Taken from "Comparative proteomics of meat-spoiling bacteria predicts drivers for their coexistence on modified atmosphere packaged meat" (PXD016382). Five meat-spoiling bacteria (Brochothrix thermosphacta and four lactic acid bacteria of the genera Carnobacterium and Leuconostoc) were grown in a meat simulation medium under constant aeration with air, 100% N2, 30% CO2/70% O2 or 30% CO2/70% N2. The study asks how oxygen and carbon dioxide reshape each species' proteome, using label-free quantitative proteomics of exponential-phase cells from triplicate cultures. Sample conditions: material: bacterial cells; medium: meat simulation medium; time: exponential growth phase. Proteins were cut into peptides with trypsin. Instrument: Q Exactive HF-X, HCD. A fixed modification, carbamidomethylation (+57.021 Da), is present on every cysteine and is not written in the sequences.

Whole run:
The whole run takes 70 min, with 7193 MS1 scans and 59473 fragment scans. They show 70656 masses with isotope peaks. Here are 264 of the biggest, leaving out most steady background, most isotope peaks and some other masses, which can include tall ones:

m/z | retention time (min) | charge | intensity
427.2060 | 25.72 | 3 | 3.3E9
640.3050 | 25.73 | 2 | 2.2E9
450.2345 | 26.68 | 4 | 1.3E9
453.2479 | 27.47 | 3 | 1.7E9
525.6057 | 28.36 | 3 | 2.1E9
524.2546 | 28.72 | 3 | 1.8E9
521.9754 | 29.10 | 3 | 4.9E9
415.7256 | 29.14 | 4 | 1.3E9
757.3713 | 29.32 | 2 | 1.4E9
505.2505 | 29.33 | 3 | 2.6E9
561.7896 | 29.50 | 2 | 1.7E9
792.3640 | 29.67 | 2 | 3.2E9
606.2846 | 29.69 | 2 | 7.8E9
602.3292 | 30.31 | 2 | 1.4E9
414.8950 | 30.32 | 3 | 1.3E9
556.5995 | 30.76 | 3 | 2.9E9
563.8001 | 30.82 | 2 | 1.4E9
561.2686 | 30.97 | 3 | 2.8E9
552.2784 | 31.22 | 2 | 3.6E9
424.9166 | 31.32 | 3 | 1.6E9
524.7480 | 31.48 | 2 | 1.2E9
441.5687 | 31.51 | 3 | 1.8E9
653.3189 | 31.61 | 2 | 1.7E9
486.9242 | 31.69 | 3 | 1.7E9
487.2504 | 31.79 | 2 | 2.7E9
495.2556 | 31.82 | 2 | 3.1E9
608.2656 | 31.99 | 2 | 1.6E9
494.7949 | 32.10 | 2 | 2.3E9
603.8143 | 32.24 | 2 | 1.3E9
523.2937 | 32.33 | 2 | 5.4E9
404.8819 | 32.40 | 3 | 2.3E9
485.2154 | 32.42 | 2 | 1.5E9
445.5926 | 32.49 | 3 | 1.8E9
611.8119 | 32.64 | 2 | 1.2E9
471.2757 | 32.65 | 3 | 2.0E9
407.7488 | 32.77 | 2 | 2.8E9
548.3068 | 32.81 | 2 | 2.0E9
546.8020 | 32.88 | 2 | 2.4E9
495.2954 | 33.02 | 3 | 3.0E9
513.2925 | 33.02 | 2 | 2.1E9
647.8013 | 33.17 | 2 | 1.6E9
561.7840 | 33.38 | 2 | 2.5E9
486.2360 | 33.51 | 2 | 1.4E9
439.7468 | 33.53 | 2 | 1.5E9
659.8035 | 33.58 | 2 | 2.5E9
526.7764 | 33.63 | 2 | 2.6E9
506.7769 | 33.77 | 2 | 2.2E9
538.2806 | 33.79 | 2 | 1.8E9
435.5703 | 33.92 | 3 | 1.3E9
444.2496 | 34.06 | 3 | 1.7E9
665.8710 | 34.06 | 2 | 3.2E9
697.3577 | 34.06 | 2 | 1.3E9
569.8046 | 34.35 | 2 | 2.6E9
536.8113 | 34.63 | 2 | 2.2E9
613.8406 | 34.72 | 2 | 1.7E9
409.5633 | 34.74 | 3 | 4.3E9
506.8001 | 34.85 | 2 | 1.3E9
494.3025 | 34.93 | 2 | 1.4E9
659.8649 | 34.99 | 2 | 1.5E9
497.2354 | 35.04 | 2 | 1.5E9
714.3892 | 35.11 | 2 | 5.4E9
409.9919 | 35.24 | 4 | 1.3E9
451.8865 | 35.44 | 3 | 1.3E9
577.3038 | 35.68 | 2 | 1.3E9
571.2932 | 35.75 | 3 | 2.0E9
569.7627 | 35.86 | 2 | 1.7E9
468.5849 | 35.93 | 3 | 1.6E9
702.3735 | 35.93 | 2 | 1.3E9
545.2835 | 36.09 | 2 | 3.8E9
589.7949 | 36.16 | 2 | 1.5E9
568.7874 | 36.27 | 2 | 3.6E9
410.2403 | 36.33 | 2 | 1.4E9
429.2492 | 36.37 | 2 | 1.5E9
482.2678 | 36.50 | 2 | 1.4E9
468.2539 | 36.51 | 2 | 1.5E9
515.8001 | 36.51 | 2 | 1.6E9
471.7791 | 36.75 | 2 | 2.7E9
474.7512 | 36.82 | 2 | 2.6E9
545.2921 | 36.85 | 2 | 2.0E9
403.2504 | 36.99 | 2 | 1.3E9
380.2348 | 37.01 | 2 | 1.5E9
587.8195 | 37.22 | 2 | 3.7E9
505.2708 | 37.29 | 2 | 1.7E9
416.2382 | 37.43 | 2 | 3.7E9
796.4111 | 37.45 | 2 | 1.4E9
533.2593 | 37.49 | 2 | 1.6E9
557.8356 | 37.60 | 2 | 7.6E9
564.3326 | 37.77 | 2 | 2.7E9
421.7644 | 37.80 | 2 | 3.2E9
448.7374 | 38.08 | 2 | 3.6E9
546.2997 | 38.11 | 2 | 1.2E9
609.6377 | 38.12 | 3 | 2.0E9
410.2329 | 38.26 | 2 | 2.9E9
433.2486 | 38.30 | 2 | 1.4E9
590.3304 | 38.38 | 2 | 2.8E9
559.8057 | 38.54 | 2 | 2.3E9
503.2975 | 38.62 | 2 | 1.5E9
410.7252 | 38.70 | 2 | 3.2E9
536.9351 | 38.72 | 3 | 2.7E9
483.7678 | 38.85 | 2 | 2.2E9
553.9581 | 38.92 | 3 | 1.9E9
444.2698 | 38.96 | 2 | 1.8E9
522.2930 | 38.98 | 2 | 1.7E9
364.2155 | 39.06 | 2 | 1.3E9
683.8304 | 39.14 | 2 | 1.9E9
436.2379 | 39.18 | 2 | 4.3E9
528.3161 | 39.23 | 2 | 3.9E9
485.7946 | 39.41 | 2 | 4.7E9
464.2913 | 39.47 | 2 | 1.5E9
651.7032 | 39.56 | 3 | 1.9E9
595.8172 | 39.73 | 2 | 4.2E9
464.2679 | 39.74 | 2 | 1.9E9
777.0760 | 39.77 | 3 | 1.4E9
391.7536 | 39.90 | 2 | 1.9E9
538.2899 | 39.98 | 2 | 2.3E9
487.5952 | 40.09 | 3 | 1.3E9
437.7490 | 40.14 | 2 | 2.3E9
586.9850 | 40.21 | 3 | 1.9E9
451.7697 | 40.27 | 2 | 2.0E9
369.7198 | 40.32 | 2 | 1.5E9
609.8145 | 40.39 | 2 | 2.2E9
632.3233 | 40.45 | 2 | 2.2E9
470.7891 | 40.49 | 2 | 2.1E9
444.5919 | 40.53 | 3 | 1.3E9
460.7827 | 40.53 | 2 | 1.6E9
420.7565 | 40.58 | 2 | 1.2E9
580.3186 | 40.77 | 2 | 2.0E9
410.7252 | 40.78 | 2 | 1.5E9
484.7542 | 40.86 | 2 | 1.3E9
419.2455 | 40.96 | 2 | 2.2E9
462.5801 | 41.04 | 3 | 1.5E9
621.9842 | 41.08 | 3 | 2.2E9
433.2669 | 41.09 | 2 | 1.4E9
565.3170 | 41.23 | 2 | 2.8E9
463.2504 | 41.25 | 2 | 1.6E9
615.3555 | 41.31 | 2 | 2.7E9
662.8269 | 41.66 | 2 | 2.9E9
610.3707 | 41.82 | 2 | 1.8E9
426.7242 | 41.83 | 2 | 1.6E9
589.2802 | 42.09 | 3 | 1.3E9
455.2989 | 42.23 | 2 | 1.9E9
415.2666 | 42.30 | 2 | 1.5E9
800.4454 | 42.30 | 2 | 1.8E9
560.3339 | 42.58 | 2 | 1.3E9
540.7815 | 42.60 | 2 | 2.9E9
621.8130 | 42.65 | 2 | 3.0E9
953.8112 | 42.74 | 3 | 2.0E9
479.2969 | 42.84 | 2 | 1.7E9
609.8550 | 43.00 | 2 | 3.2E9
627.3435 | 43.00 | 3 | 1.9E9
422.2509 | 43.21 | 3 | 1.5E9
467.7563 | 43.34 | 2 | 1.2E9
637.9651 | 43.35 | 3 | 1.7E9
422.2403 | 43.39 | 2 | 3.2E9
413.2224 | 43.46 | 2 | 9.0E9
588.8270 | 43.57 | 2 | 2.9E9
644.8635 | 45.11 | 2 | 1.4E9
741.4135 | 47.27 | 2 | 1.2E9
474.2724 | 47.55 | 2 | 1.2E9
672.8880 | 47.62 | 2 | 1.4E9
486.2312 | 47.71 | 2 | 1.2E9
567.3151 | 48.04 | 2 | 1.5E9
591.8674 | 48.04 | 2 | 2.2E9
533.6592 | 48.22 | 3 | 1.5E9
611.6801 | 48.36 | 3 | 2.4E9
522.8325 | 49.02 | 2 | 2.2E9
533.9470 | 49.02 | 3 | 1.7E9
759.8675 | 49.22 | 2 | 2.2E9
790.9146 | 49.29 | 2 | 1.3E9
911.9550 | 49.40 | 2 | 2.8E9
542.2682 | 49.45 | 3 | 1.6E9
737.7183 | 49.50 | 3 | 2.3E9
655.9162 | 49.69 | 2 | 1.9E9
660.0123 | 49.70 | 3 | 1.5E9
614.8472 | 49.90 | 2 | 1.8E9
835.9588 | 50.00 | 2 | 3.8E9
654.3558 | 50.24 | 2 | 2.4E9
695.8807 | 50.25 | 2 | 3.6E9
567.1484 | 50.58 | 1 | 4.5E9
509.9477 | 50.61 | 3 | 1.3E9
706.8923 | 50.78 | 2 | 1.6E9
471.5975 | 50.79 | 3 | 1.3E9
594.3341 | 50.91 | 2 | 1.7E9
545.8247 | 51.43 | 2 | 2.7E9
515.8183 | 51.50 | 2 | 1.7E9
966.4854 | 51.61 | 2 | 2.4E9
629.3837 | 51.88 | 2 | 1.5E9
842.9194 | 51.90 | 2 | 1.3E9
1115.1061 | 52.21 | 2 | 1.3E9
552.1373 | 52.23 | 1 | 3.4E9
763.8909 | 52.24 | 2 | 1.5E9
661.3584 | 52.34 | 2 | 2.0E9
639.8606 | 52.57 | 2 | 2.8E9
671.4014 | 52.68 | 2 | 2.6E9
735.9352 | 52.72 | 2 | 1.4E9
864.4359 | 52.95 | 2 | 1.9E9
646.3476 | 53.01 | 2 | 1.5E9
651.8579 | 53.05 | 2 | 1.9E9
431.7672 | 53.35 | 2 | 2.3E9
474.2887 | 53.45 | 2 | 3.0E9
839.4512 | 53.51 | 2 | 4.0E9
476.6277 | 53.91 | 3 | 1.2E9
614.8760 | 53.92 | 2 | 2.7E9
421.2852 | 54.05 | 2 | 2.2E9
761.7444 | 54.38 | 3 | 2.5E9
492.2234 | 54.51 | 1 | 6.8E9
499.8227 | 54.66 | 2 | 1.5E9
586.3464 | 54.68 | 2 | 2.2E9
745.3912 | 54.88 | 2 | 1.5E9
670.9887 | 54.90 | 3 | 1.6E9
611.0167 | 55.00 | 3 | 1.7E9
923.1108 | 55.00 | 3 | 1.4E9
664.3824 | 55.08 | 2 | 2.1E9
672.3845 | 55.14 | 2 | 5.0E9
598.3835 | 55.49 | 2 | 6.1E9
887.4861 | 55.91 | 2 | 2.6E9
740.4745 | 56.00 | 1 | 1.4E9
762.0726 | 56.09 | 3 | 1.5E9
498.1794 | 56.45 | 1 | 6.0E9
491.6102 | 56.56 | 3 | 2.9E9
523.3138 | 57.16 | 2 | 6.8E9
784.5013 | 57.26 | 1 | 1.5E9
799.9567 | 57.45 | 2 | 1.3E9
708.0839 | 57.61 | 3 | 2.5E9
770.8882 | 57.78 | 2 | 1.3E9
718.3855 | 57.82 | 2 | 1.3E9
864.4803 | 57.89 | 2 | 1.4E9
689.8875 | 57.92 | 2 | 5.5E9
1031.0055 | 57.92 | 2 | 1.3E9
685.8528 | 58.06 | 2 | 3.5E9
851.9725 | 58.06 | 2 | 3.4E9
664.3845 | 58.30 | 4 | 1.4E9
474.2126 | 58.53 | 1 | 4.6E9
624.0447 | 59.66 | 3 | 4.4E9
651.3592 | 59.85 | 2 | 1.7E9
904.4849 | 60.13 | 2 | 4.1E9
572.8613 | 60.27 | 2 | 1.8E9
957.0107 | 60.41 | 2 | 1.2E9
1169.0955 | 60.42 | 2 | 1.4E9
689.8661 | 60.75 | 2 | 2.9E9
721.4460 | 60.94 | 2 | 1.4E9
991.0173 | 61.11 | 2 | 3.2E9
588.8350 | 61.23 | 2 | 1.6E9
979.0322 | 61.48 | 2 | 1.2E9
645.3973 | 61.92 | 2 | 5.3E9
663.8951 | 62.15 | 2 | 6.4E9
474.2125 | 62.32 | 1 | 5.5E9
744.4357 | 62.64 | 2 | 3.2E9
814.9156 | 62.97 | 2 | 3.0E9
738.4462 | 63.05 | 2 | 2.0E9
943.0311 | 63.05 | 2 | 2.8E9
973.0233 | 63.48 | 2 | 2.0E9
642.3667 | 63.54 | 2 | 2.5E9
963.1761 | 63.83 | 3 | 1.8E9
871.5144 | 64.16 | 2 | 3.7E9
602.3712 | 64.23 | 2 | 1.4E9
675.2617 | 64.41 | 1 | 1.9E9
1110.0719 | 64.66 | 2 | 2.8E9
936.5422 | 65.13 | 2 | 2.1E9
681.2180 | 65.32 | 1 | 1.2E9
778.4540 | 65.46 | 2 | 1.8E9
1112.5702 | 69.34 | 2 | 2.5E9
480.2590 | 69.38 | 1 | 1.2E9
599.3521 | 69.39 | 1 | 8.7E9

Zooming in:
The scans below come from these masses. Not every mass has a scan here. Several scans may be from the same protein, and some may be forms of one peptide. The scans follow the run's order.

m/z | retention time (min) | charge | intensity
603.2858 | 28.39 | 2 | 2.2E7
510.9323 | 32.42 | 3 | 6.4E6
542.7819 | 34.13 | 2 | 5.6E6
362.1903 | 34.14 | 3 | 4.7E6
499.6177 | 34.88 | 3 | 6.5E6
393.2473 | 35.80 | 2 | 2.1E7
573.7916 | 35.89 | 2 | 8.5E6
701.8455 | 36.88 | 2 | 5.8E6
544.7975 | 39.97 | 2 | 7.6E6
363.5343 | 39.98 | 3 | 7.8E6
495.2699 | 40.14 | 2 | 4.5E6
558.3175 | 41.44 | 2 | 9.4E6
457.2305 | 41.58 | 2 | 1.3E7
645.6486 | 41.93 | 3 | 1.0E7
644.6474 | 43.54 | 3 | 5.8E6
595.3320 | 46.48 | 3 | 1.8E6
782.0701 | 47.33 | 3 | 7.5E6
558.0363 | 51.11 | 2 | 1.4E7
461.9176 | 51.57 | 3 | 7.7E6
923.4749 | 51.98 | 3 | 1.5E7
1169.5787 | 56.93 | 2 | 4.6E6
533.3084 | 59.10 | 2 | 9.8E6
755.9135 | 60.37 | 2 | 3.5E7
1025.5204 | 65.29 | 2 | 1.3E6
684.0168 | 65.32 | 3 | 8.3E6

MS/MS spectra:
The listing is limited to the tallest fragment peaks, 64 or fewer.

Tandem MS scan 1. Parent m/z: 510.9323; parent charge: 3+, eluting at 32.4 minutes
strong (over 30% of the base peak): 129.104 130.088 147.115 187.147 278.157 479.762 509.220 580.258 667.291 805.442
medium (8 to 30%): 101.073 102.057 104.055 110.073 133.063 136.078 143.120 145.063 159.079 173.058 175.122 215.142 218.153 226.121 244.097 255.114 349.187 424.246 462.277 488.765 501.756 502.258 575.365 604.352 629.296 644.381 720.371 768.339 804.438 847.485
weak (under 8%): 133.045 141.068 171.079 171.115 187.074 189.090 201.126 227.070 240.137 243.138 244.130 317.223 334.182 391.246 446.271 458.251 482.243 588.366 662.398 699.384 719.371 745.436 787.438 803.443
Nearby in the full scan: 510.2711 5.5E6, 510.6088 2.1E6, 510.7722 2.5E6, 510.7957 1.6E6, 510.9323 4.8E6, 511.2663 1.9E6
Leading candidate: KGIYISTTSACSSR, 0.99
Protein: Aminotransferase (CKN69_11920, A0A7Z8CWD9)
Ion assignments:
ion	m/z
y(1)	175.122
y(3)	349.187
y(4)	509.220
y(4)^2	255.114
y(5)	580.258
y(6)	667.291
y(7)	768.339
b(4)	462.277
b(5)	575.365
b(6)	662.398
b(6)-H2O	644.381
b(7)-H2O	745.436
int GIY	334.182
C(cam) immonium	133.045
Y immonium	136.078

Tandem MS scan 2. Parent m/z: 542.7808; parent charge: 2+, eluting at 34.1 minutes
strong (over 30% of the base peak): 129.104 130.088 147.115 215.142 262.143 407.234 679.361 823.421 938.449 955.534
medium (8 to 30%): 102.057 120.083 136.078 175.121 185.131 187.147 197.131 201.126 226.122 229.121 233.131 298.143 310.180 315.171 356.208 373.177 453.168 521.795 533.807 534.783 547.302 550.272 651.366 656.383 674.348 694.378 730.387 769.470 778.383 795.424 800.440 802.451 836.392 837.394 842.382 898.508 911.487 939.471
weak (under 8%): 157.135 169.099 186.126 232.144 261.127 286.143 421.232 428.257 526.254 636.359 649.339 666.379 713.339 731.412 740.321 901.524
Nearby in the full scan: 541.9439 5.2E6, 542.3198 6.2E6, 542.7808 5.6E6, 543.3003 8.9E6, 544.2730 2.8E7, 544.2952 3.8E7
Leading candidate: IRNYFEDK, 0.99
Protein: Antirepressor (CKN69_00800, A0A5F0MQC7)
Ion assignments:
ion	m/z
y(1)	147.115
y(2)	262.143
b(4)	547.302
b(5)	694.378
b(6)	823.421
b(7)	938.449
y(1)-H2O	129.104
y(1)-NH3	130.088
y(3)-H2O	373.177
a(5)	666.379
a(6)	795.424
E immonium	102.057
F immonium	120.083
Y immonium	136.078
Probable second peptide in the scan: KGEIDPVIGR (2+), giving y(1) 175.121, b(2) 186.126, y(2) 232.144, b(3) 315.171, b(4) 428.257, y(6) 656.383, y(7) 769.470, y(8) 898.508, y(9) 955.534

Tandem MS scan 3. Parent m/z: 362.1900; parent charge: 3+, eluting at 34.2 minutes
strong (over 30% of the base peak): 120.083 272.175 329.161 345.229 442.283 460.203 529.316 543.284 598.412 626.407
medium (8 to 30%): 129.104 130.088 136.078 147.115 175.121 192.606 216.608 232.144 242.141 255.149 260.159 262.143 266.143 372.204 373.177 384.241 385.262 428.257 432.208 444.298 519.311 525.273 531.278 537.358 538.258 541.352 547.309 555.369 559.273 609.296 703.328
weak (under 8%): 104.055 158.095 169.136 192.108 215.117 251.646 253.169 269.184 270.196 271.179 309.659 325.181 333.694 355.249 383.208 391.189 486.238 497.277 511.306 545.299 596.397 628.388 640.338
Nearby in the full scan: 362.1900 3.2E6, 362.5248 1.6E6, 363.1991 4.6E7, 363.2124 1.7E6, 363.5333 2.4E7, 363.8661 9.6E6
The same neutral mass as scan 2, at another charge and at about the same time. The peaks in common include that scan's b(4), y(1) and y(2).
Leading candidate: IRNYFEDK, 0.99
Protein: Antirepressor (CKN69_00800, A0A5F0MQC7)
Ion assignments:
ion	m/z
y(1)	147.115
y(2)	262.143
y(3)	391.189
y(4)	538.258
y(7)^2	486.238
b(2)	270.196
b(3)	384.241
b(4)	547.309
y(1)-H2O	129.104
y(1)-NH3	130.088
y(3)-H2O	373.177
b(2)-NH3	253.169
a(4)	519.311
F immonium	120.083
Y immonium	136.078

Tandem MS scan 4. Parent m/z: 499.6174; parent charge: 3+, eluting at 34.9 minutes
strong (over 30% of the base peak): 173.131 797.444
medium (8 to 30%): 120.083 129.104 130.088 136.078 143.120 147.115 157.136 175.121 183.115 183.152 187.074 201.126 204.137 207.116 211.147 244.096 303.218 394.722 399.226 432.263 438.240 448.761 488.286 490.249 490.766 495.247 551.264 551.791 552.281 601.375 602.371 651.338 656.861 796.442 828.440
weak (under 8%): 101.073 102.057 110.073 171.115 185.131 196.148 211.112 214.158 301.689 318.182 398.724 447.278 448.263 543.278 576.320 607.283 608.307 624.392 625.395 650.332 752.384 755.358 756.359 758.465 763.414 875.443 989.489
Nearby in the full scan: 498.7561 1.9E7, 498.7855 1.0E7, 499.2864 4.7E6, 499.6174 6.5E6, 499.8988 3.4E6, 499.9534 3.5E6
Leading candidate: LAPLLNGGGQESGKR, 0.90
Protein: Aminotransferase (CKN69_11920, A0A7Z8CWD9)
Ion assignments:
ion	m/z
y(1)	175.121
y(2)	303.218
y(5)	576.320
y(9)	875.443
y(10)	989.489
y(10)^2	495.247
y(11)^2	551.791
y(13)^2	656.861
y(13)^3	438.240
b(2)	185.131
y(11)-NH3^2	543.278
a(2)	157.136
Q immonium	101.073
E immonium	102.057

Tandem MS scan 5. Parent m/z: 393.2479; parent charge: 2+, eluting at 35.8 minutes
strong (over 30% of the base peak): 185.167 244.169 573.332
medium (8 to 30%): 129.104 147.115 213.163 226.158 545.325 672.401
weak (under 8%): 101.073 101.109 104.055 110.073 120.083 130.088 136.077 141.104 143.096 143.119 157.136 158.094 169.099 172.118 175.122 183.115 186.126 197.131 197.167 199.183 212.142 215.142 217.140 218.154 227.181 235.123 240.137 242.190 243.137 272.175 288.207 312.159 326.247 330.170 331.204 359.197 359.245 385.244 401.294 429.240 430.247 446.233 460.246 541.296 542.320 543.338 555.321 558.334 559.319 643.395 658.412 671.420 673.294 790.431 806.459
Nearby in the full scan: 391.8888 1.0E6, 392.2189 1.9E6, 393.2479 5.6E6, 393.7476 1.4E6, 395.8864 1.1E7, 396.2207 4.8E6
Leading candidate: LVLTDPK, 0.99
Protein: Aminotransferase (CKN69_11920, A0A7Z8CWD9)
Ion assignments:
ion	m/z
y(1)	147.115
y(2)	244.169
y(3)	359.197
y(4)	460.246
y(5)	573.332
y(6)	672.401
b(2)	213.163
b(3)	326.247
b(5)	542.320
y(1)-H2O	129.104
y(1)-NH3	130.088
y(2)-H2O	226.158
y(5)-H2O	555.321
a(2)	185.167
int LT-H2O	197.131
int LT	215.142
int LTD-H2O	312.159
int LTD	330.170
int VLTD	429.240
K immonium	101.109

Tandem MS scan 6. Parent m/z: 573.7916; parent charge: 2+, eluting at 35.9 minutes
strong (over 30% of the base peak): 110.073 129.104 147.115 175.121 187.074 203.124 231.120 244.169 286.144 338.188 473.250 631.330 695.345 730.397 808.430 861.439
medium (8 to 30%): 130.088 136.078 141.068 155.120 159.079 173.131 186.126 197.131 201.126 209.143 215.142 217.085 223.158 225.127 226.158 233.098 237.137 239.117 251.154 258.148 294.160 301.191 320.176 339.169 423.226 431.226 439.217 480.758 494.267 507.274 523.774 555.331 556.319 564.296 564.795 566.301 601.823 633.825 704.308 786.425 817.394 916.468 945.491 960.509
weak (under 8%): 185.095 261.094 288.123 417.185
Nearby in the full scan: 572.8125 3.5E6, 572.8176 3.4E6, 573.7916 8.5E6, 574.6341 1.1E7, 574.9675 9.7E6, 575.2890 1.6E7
Leading candidate: GEVMVHAFEK, 0.99
Protein: Aminotransferase (CKN69_11920, A0A7Z8CWD9)
Ion assignments:
ion	m/z
y(1)	147.115
y(3)	423.226
y(4)	494.267
y(5)	631.330
y(6)	730.397
y(7)	861.439
y(7)^2	431.226
y(8)	960.509
y(8)^2	480.758
b(2)	187.074
b(3)	286.144
b(4)	417.185
y(1)-H2O	129.104
y(1)-NH3	130.088
a(2)	159.079
a(3)	258.148
int MVHA	439.217
H immonium	110.073

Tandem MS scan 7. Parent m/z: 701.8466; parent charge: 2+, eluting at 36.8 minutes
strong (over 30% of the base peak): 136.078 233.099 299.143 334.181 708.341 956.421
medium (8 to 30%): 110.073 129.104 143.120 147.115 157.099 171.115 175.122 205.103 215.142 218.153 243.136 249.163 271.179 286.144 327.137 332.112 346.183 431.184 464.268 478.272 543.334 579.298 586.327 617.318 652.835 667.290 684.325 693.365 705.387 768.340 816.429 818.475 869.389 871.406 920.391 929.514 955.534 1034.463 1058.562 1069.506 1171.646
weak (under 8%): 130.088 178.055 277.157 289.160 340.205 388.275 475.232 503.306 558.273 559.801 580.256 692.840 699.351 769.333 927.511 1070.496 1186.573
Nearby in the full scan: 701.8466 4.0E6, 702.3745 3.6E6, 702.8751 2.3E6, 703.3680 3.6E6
Relative to scan 1, the neutral mass is about 128.10 Da lighter. Shared peaks include scan 1's y(1), y(5), y(6) and y(7). Moved by the same mass: that scan's b(4) to 334.181 (b(3) here).
Leading candidate: GIYISTTSACSSR, 0.99
Protein: Aminotransferase (CKN69_11920, A0A7Z8CWD9)
Ion assignments:
ion	m/z
y(1)	175.122
y(5)	580.256
y(6)	667.290
y(7)	768.340
y(8)	869.389
y(9)	956.421
y(10)	1069.506
b(2)	171.115
b(3)	334.181
a(2)	143.120
prec-H2O^2	692.840
Y immonium	136.078
Probable second peptide in the scan: TMIELDGTPNKGK (2+), giving y(1) 147.115, b(2) 233.099, b(3) 346.183, y(5) 543.334, y(8) 816.429, y(9) 929.514, y(10) 1058.562, y(11) 1171.646

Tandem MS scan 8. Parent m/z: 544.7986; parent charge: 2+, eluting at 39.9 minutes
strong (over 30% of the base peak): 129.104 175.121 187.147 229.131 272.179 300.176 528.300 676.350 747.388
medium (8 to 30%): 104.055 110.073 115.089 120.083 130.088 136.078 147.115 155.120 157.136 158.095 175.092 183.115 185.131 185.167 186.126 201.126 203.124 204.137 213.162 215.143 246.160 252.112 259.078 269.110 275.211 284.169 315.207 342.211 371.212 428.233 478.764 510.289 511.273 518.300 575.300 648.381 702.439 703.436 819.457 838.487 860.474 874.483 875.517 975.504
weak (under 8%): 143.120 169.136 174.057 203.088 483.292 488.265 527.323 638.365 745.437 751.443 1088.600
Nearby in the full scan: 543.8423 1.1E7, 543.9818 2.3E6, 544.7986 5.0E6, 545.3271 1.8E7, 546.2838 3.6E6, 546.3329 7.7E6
Leading candidate: IDIATFSGHK, 0.98
Protein: Aminotransferase (CKN69_11920, A0A7Z8CWD9)
Ion assignments:
ion	m/z
y(1)	147.115
y(4)	428.233
y(5)	575.300
y(6)	676.350
y(7)	747.388
y(8)	860.474
y(9)	975.504
b(3)	342.211
y(1)-H2O	129.104
y(1)-NH3	130.088
a(2)	201.126
H immonium	110.073
F immonium	120.083

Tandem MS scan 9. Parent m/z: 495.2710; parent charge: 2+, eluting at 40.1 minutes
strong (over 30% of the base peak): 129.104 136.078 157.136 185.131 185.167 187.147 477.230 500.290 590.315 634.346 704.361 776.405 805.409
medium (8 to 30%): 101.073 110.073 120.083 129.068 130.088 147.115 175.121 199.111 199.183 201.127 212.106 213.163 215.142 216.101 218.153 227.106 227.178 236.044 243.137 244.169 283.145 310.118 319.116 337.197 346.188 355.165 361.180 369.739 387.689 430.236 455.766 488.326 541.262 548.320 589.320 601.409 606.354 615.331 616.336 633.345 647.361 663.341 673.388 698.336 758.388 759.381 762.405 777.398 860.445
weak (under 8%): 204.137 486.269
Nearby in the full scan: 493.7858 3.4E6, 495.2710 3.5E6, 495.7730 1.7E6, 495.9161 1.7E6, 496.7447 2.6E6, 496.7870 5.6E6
Leading candidate: ALTNLMNGR, 0.99
Protein: Multidrug resistance ABC transporter ATP-binding and permease protein (CKN69_01280, A0A7Z8D3A3)
Ion assignments:
ion	m/z
y(1)	175.121
y(3)	346.188
y(4)	477.230
y(5)	590.315
y(6)	704.361
y(7)	805.409
b(2)	185.131
a(2)	157.136
prec-H2O^2	486.269

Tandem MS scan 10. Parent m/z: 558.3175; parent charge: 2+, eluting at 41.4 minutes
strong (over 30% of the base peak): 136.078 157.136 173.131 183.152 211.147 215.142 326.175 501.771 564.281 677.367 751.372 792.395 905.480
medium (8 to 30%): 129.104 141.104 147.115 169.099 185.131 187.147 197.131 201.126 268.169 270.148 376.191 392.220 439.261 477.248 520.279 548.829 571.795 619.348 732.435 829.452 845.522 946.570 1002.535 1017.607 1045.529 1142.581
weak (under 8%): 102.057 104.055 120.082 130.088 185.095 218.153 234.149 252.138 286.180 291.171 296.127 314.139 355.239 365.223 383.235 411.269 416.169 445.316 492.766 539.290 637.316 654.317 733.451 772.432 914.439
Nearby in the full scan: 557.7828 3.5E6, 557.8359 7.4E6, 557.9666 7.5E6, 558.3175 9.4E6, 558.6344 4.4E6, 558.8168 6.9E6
Leading candidate: IPLDLSTNSR, 0.90
Protein: Aminotransferase (CKN69_11920, A0A7Z8CWD9)
Ion assignments:
ion	m/z
y(4)	477.248
y(5)	564.281
y(6)	677.367
y(7)	792.395
y(8)	905.480
y(9)	1002.535
y(9)^2	501.771
b(2)	211.147
b(4)	439.261
y(9)-H2O^2	492.766
a(2)	183.152
int PLD	326.175
Probable second peptide in the scan: SLYPDTFSGK (2+), giving y(1) 147.115, b(2) 201.126, y(3) 291.171, y(5) 539.290, y(6) 654.317, y(7) 751.372, y(8) 914.439

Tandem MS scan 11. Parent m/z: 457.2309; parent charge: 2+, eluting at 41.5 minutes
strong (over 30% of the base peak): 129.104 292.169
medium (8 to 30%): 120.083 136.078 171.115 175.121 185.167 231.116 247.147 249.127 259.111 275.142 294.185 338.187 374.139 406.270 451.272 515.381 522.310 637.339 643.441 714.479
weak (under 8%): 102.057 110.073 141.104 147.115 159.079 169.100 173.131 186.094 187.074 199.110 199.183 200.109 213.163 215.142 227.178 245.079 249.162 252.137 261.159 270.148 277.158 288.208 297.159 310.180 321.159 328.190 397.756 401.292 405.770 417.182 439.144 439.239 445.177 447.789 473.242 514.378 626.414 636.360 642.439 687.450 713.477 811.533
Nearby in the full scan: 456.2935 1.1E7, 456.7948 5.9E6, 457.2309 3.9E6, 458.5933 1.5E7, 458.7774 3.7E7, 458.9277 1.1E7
Leading candidate: EFDALYR, 0.99
Protein: Aminotransferase (CKN69_11920, A0A7Z8CWD9)
Ion assignments:
ion	m/z
y(1)	175.121
y(2)	338.187
y(3)	451.272
y(4)	522.310
y(5)	637.339
y(2)-NH3	321.159
b(2)-H2O	259.111
b(3)-H2O	374.139
b(4)-H2O	445.177
a(1)	102.057
a(2)	249.127
F immonium	120.083
Y immonium	136.078
Probable second peptide in the scan: TPAQIILR (2+), giving b(2) 199.110, b(3) 270.148, y(2) 288.208, y(3) 401.292, y(4) 514.378, y(5) 642.439, y(6) 713.477

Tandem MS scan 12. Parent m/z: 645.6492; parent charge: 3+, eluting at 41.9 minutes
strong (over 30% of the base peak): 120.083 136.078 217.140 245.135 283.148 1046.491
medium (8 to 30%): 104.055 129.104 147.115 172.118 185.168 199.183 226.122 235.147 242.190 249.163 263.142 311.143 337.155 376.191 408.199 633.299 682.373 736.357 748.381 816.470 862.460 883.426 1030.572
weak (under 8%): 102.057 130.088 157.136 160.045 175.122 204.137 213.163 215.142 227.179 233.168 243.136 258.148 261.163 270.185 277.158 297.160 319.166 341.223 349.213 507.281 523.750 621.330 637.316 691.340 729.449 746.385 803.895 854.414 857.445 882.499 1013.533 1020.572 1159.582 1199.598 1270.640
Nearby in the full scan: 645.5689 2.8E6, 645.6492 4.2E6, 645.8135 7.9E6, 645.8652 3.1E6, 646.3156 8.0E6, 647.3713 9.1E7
Leading candidate: FYEPQAGEMSIGNHNLK, 0.90
Protein: a variant or close relative of Multidrug resistance ABC transporter ATP-binding and permease protein (CKN69_01280, A0A7Z8D3A3)
Ion assignments:
ion	m/z
y(1)	147.115
y(6)	682.373
y(8)	882.499
y(9)	1013.533
y(11)	1199.598
y(12)	1270.640
y(14)^2	748.381
b(2)	311.143
y(1)-H2O	129.104
y(1)-NH3	130.088
y(2)-H2O	242.190
y(13)-NH3^2	691.340
y(15)-H2O^2	803.895
a(2)	283.148
int SIG	258.148
int PQA	297.160
E immonium	102.057
M immonium	104.055
F immonium	120.083
Y immonium	136.078

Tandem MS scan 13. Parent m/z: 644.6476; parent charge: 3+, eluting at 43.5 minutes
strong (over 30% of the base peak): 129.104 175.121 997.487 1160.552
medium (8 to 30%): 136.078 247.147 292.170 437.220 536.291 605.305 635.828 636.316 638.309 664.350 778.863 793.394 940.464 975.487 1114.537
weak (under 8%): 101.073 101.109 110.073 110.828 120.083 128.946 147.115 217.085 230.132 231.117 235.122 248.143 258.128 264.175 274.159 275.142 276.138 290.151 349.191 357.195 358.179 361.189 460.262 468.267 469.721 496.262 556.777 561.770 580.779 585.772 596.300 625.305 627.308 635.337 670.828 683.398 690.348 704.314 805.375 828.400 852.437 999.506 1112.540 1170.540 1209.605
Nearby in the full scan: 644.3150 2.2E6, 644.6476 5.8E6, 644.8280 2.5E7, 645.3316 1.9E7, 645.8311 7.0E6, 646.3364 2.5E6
Leading candidate: QFVSEMPHGLDTEVGER via the M+1 peak, 0.99
Protein: Multidrug resistance ABC transporter ATP-binding and permease protein (CKN69_01280, A0A7Z8D3A3)
Ion assignments:
ion	m/z
y(1)	175.121
y(3)	361.189
y(4)	460.262
y(6)	690.348
y(7)	805.375
y(9)	975.487
y(10)	1112.540
y(10)^2	556.777
y(11)	1209.605
y(11)^2	605.305
y(12)^2	670.828
y(14)^2	778.863
y(15)^2	828.400
b(2)	276.138
y(11)-H2O^2	596.300
b(2)-H2O	258.128
b(3)-H2O	357.195
b(3)-NH3	358.179
b(6)-H2O	704.314
b(8)-H2O^2	469.721
a(1)	101.073
a(2)	248.143
prec-H2O^3	638.309
H immonium	110.073
F immonium	120.083

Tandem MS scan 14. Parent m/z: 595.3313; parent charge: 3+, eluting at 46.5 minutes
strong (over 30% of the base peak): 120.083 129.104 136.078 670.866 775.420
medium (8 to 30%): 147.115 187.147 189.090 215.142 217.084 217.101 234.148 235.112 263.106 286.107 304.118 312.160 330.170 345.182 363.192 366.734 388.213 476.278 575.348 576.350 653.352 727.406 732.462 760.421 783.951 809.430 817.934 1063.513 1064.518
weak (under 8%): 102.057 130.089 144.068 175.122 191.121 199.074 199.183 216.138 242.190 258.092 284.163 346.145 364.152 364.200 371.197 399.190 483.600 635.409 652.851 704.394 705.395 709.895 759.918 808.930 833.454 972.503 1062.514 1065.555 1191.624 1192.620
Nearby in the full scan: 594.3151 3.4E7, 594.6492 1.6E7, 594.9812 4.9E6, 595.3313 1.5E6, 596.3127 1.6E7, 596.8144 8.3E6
Leading candidate: DTLIPRPETEEIIEK via the M+1 peak, 0.90
Protein: Release factor glutamine methyltransferase (prmC, A0A7Z8D353)
Ion assignments:
ion	m/z
y(1)	147.115
y(6)	760.421
y(11)^2	670.866
y(12)^2	727.406
y(13)^2	783.951
b(2)	217.084
b(3)	330.170
y(1)-H2O	129.104
y(1)-NH3	130.089
y(8)-H2O	972.503
b(2)-H2O	199.074
b(3)-H2O	312.160
a(2)	189.090
E immonium	102.057

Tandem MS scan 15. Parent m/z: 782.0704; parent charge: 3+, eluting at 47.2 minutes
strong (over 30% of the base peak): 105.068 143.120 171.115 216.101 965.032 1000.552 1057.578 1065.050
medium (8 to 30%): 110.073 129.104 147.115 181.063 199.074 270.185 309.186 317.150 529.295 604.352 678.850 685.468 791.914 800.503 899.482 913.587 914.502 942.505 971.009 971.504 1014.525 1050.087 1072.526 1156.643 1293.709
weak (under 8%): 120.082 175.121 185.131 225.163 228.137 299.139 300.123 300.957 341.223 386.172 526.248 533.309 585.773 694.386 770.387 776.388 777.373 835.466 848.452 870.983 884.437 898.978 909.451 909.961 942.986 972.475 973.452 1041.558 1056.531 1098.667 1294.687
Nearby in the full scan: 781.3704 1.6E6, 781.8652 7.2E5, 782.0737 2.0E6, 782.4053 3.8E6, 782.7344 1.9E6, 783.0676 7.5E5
Leading candidate: SQTSGSTLSAMHVPENIATSAVR, 0.99
Protein: Aminotransferase (CKN69_11920, A0A7Z8CWD9)
Ion assignments:
ion	m/z
y(1)	175.121
y(5)	533.309
y(6)	604.352
y(10)	1057.578
y(10)^2	529.295
y(11)	1156.643
y(12)	1293.709
y(15)^2	791.914
y(16)^2	848.452
y(17)^2	898.978
y(19)^2	971.009
y(20)^2	1014.525
y(21)^2	1065.050
b(2)	216.101
b(3)	317.150
y(9)-H2O	942.505
y(21)-NH3^2	1056.531
b(2)-NH3	199.074
b(3)-H2O	299.139
b(3)-NH3	300.123
b(4)-H2O	386.172
b(12)-H2O^2	585.773
prec-NH3^3	776.388
int AV-CO	143.120
int AV	171.115
int IA	185.131
int NI	228.137
H immonium	110.073
y(17)^2 13C	899.482
y(19)^2 13C	971.504

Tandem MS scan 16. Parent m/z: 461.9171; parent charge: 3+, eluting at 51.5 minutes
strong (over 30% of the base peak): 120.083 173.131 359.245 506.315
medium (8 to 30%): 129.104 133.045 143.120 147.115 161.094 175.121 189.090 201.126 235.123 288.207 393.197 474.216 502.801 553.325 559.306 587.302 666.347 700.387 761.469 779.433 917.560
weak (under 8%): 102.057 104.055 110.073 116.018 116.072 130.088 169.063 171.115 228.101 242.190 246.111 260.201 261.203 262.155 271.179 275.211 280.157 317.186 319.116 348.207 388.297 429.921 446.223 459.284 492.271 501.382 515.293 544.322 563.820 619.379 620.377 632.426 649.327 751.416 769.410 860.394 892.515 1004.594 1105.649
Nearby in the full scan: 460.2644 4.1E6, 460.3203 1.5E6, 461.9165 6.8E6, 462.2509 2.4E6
Leading candidate: EGAPHILCFALR, 0.99
Protein: Aminotransferase (CKN69_11920, A0A7Z8CWD9)
Ion assignments:
ion	m/z
y(1)	175.121
y(2)	288.207
y(3)	359.245
y(4)	506.315
y(5)	666.347
y(6)	779.433
y(7)	892.515
y(8)^2	515.293
y(9)^2	563.820
y(2)-NH3	271.179
y(5)-NH3	649.327
b(2)-H2O	169.063
b(5)-H2O	474.216
b(6)-H2O	587.302
b(7)-H2O	700.387
a(1)	102.057
int PHI	348.207
H immonium	110.073
F immonium	120.083
C(cam) immonium	133.045

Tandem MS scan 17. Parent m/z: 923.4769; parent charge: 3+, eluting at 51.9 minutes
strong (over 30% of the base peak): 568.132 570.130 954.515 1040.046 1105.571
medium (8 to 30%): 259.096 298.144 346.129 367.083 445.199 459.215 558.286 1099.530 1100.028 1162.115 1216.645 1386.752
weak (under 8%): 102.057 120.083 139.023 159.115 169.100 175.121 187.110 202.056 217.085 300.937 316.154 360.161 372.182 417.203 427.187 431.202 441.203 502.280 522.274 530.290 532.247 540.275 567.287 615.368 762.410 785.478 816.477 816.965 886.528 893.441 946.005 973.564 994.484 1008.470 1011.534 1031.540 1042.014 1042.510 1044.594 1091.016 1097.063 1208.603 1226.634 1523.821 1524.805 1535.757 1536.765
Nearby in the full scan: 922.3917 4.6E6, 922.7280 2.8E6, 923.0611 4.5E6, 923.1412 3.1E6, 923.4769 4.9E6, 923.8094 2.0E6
Leading candidate: VSEEIMGNPSSLHGLGDASTGLLQQAR via the M+1 peak, 0.99
Protein: Aminotransferase (CKN69_11920, A0A7Z8CWD9)
Ion assignments:
ion	m/z
y(1)	175.121
y(4)	502.280
y(5)	615.368
y(7)	785.478
y(8)	886.528
y(9)	973.564
y(10)	1044.594
y(12)	1216.645
y(14)	1386.752
y(15)	1523.821
y(15)^2	762.410
y(19)^2	954.515
y(20)^2	1011.534
y(21)^2	1040.046
y(22)^2	1105.571
y(23)^2	1162.115
y(24)^2	1226.634
b(2)	187.110
b(3)	316.154
b(4)	445.199
b(5)	558.286
y(19)-NH3^2	946.005
y(21)-NH3^2	1031.540
y(22)-NH3^2	1097.063
b(2)-H2O	169.100
b(3)-H2O	298.144
b(4)-H2O	427.187
b(5)-H2O	540.275
a(2)	159.115
a(4)	417.203
a(5)	530.290
int SE	217.085
int EE	259.096
int SEE	346.129
int EEI	372.182
int EIMG	431.202
int SEEI	459.215
int PSSLH	522.274
E immonium	102.057

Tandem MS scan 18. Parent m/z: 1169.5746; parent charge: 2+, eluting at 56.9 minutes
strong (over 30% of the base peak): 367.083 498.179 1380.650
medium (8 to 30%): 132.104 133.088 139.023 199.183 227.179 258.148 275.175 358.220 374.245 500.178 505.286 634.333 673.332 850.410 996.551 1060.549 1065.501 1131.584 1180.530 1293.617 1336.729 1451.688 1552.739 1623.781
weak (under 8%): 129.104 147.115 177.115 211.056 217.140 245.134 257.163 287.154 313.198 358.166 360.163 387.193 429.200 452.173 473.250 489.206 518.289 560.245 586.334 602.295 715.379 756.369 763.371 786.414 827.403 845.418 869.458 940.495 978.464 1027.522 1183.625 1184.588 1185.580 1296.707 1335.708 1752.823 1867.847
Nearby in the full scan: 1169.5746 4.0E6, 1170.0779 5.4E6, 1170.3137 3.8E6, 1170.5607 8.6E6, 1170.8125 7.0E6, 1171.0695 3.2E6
Leading candidate: ILMLDEATASLDSQSEEMVQK, 0.99
Protein: Multidrug resistance ABC transporter ATP-binding and permease protein (CKN69_01280, A0A7Z8D3A3)
Ion assignments:
ion	m/z
y(1)	147.115
y(2)	275.175
y(3)	374.245
y(4)	505.286
y(5)	634.333
y(6)	763.371
y(7)	850.410
y(8)	978.464
y(9)	1065.501
y(10)	1180.530
y(11)	1293.617
y(12)	1380.650
y(13)	1451.688
y(14)	1552.739
y(15)	1623.781
y(16)	1752.823
y(17)	1867.847
b(2)	227.179
b(3)	358.220
b(5)	586.334
b(6)	715.379
b(7)	786.414
y(1)-H2O	129.104
y(2)-H2O	257.163
y(2)-NH3	258.148
b(8)-H2O	869.458
b(9)-H2O	940.495
b(10)-H2O	1027.522
a(2)	199.183
int LM-CO	217.140
int LM	245.134
int LDE	358.166
int MLD	360.163
int ASLD	387.193
int LMLD	473.250
int MLDE	489.206

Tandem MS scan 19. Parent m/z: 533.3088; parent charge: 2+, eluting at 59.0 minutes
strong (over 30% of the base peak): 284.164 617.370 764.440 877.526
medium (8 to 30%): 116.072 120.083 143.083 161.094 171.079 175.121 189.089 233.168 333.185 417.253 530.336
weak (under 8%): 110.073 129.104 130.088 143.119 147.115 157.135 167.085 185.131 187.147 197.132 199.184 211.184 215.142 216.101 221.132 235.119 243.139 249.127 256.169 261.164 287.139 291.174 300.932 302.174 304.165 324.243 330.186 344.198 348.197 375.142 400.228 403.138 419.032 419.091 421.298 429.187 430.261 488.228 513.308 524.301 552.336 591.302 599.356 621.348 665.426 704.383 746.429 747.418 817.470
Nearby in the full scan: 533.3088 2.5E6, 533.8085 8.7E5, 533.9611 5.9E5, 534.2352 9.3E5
Leading candidate: STIFSLLER, 0.99
Protein: Multidrug resistance ABC transporter ATP-binding and permease protein (CKN69_01280, A0A7Z8D3A3)
Ion assignments:
ion	m/z
y(1)	175.121
y(2)	304.165
y(3)	417.253
y(4)	530.336
y(5)	617.370
y(6)	764.440
y(7)	877.526
b(2)	189.089
b(3)	302.174
y(2)-NH3	287.139
y(3)-NH3	400.228
y(4)-NH3	513.308
y(5)-H2O	599.356
y(6)-H2O	746.429
y(6)-NH3	747.418
y(7)-H2O^2	430.261
b(2)-H2O	171.079
b(3)-H2O	284.164
a(2)	161.094
prec-H2O^2	524.301
int TI-CO	187.147
int TI-H2O	197.132
int TI	215.142
int IF-CO	233.168
int LE	243.139
int IF	261.164
int IFS-H2O	330.186
int IFS	348.197
F immonium	120.083

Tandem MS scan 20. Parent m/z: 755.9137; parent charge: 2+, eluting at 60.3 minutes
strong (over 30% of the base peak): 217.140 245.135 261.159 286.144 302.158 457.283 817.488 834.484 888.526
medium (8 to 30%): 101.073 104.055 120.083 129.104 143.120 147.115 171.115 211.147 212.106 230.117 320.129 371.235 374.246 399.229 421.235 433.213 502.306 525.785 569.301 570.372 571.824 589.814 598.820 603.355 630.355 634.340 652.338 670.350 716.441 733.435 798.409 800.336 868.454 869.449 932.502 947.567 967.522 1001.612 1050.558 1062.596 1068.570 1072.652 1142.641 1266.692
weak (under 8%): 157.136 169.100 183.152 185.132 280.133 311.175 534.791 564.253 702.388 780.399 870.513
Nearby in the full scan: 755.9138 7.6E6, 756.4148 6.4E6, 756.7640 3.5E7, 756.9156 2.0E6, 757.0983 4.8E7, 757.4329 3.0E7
Leading candidate: MLGFDITYLPVNK, 0.99
Protein: Aminotransferase (CKN69_11920, A0A7Z8CWD9)
Ion assignments:
ion	m/z
y(1)	147.115
y(2)	261.159
y(4)	457.283
y(5)	570.372
y(6)	733.435
y(7)	834.484
y(8)	947.567
y(9)	1062.596
y(11)	1266.692
b(2)	245.135
b(3)	302.158
b(5)	564.253
y(1)-H2O	129.104
a(2)	217.140
int PVN	311.175
int GFD	320.129
int LGFD	433.213
M immonium	104.055
F immonium	120.083
Probable second peptide in the scan: AVDLPKEDVTQAIATLTQLNK (3+), giving b(2) 171.115, b(3) 286.144, y(3) 374.246, b(4) 399.229, y(4) 502.306, y(5) 603.355, y(6) 716.441, y(7) 817.488, b(8) 868.454, y(8) 888.526, b(9) 967.522, y(9) 1001.612, b(10) 1068.570, y(10) 1072.652

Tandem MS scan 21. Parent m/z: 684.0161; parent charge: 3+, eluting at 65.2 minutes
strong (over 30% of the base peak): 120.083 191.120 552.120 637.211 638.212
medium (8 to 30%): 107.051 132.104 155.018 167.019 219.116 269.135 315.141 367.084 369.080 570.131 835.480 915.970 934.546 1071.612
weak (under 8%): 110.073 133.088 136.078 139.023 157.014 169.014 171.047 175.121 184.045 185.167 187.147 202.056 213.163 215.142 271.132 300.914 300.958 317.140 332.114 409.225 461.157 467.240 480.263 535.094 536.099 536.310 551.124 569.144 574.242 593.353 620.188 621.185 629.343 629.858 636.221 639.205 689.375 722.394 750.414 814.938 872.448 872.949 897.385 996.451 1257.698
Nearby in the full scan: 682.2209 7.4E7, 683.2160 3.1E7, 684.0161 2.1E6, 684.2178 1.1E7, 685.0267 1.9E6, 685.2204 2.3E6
Leading candidate: AFSDEELWHVLELAYAR via the M+1 peak, 0.99
Protein: Multidrug resistance ABC transporter ATP-binding and permease protein (CKN69_01280, A0A7Z8D3A3)
Ion assignments:
ion	m/z
y(1)	175.121
y(3)	409.225
y(4)	480.263
y(5)	593.353
y(6)	722.394
y(7)	835.480
y(8)	934.546
y(9)	1071.612
y(9)^2	536.310
y(10)	1257.698
y(10)^2	629.343
y(12)^2	750.414
y(13)^2	814.938
y(14)^2	872.448
y(15)^2	915.970
b(2)	219.116
a(2)	191.120
int SDE	332.114
int SDEE	461.157
H immonium	110.073
F immonium	120.083
Y immonium	136.078
y(14)^2 13C	872.949

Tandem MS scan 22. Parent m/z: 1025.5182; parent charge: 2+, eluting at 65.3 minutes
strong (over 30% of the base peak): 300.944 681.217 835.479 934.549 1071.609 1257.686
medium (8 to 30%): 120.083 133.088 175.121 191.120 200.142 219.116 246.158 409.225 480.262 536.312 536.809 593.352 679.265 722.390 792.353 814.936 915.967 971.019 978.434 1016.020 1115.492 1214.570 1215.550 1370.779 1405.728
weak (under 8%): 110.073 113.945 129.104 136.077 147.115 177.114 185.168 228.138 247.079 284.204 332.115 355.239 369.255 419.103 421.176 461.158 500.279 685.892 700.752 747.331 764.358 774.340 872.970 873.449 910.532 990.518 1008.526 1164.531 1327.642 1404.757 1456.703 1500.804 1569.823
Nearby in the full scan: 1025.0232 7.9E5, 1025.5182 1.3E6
Leading candidate: AFSDEELWHVLELAYAR via the M+1 peak, 0.99
Protein: Multidrug resistance ABC transporter ATP-binding and permease protein (CKN69_01280, A0A7Z8D3A3)
Ion assignments:
ion	m/z
y(1)	175.121
y(2)	246.158
y(3)	409.225
y(4)	480.262
y(5)	593.352
y(6)	722.390
y(7)	835.479
y(8)	934.549
y(9)	1071.609
y(9)^2	536.312
y(10)	1257.686
y(11)	1370.779
y(11)^2	685.892
y(13)^2	814.936
y(15)^2	915.967
b(2)	219.116
b(4)	421.176
b(6)	679.265
b(7)	792.353
b(8)	978.434
b(9)	1115.492
b(10)	1214.570
b(11)	1327.642
b(12)	1456.703
b(7)-H2O	774.340
a(2)	191.120
a(7)	764.358
prec-H2O^2	1016.020
int SDE	332.115
int SDEE	461.158
H immonium	110.073
F immonium	120.083
Y immonium	136.077
y(9)^2 13C	536.809

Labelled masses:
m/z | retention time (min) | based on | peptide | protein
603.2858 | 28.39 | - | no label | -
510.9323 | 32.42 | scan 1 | KGIYISTTSACSSR | Aminotransferase (A0A7Z8CWD9)
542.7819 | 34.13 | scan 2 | IRNYFEDK | Antirepressor (A0A5F0MQC7)
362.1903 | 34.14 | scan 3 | IRNYFEDK | Antirepressor (A0A5F0MQC7)
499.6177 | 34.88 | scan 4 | LAPLLNGGGQESGKR | Aminotransferase (A0A7Z8CWD9)
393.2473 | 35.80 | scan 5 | LVLTDPK | Aminotransferase (A0A7Z8CWD9)
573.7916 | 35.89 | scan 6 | GEVMVHAFEK | Aminotransferase (A0A7Z8CWD9)
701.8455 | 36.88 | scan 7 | GIYISTTSACSSR | Aminotransferase (A0A7Z8CWD9)
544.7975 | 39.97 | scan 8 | IDIATFSGHK | Aminotransferase (A0A7Z8CWD9)
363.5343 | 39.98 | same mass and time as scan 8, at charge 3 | IDIATFSGHK | Aminotransferase (A0A7Z8CWD9)
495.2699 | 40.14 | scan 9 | ALTNLMNGR | Multidrug resistance ABC transporter ATP-binding and permease protein (A0A7Z8D3A3)
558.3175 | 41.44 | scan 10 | IPLDLSTNSR | Aminotransferase (A0A7Z8CWD9)
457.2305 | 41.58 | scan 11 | EFDALYR | Aminotransferase (A0A7Z8CWD9)
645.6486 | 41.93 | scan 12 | FYEPQAGEMSIGNHNLK | a variant or close relative of Multidrug resistance ABC transporter ATP-binding and permease protein (A0A7Z8D3A3)
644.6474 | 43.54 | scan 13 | QFVSEMPHGLDTEVGER via the M+1 peak | Multidrug resistance ABC transporter ATP-binding and permease protein (A0A7Z8D3A3)
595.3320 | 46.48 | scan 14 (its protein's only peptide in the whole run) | DTLIPRPETEEIIEK via the M+1 peak | prmC (rests on one peptide)
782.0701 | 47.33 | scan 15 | SQTSGSTLSAMHVPENIATSAVR | Aminotransferase (A0A7Z8CWD9)
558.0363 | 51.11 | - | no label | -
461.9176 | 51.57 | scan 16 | EGAPHILCFALR | Aminotransferase (A0A7Z8CWD9)
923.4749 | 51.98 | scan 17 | VSEEIMGNPSSLHGLGDASTGLLQQAR via the M+1 peak | Aminotransferase (A0A7Z8CWD9)
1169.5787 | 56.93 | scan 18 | ILMLDEATASLDSQSEEMVQK | Multidrug resistance ABC transporter ATP-binding and permease protein (A0A7Z8D3A3)
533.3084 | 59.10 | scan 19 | STIFSLLER | Multidrug resistance ABC transporter ATP-binding and permease protein (A0A7Z8D3A3)
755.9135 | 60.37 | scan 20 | MLGFDITYLPVNK | Aminotransferase (A0A7Z8CWD9)
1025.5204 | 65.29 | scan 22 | AFSDEELWHVLELAYAR via the M+1 peak | Multidrug resistance ABC transporter ATP-binding and permease protein (A0A7Z8D3A3)
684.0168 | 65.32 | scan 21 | AFSDEELWHVLELAYAR via the M+1 peak | Multidrug resistance ABC transporter ATP-binding and permease protein (A0A7Z8D3A3)

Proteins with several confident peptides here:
- Scans 1, 4, 5, 6, 7, 8, 10, 11, 15, 16, 17 and 20: 12 peptides of Aminotransferase (CKN69_11920, A0A7Z8CWD9). These scans cover residues 23-49, 110-122, 183-202, 220-234, 252-258, 288-299, 303-349 and 367-373 of its 379 residues.
- Scans 9, 12, 13, 18, 19, 21 and 22: 6 peptides of Multidrug resistance ABC transporter ATP-binding and permease protein (CKN69_01280, A0A7Z8D3A3) or of its close relatives.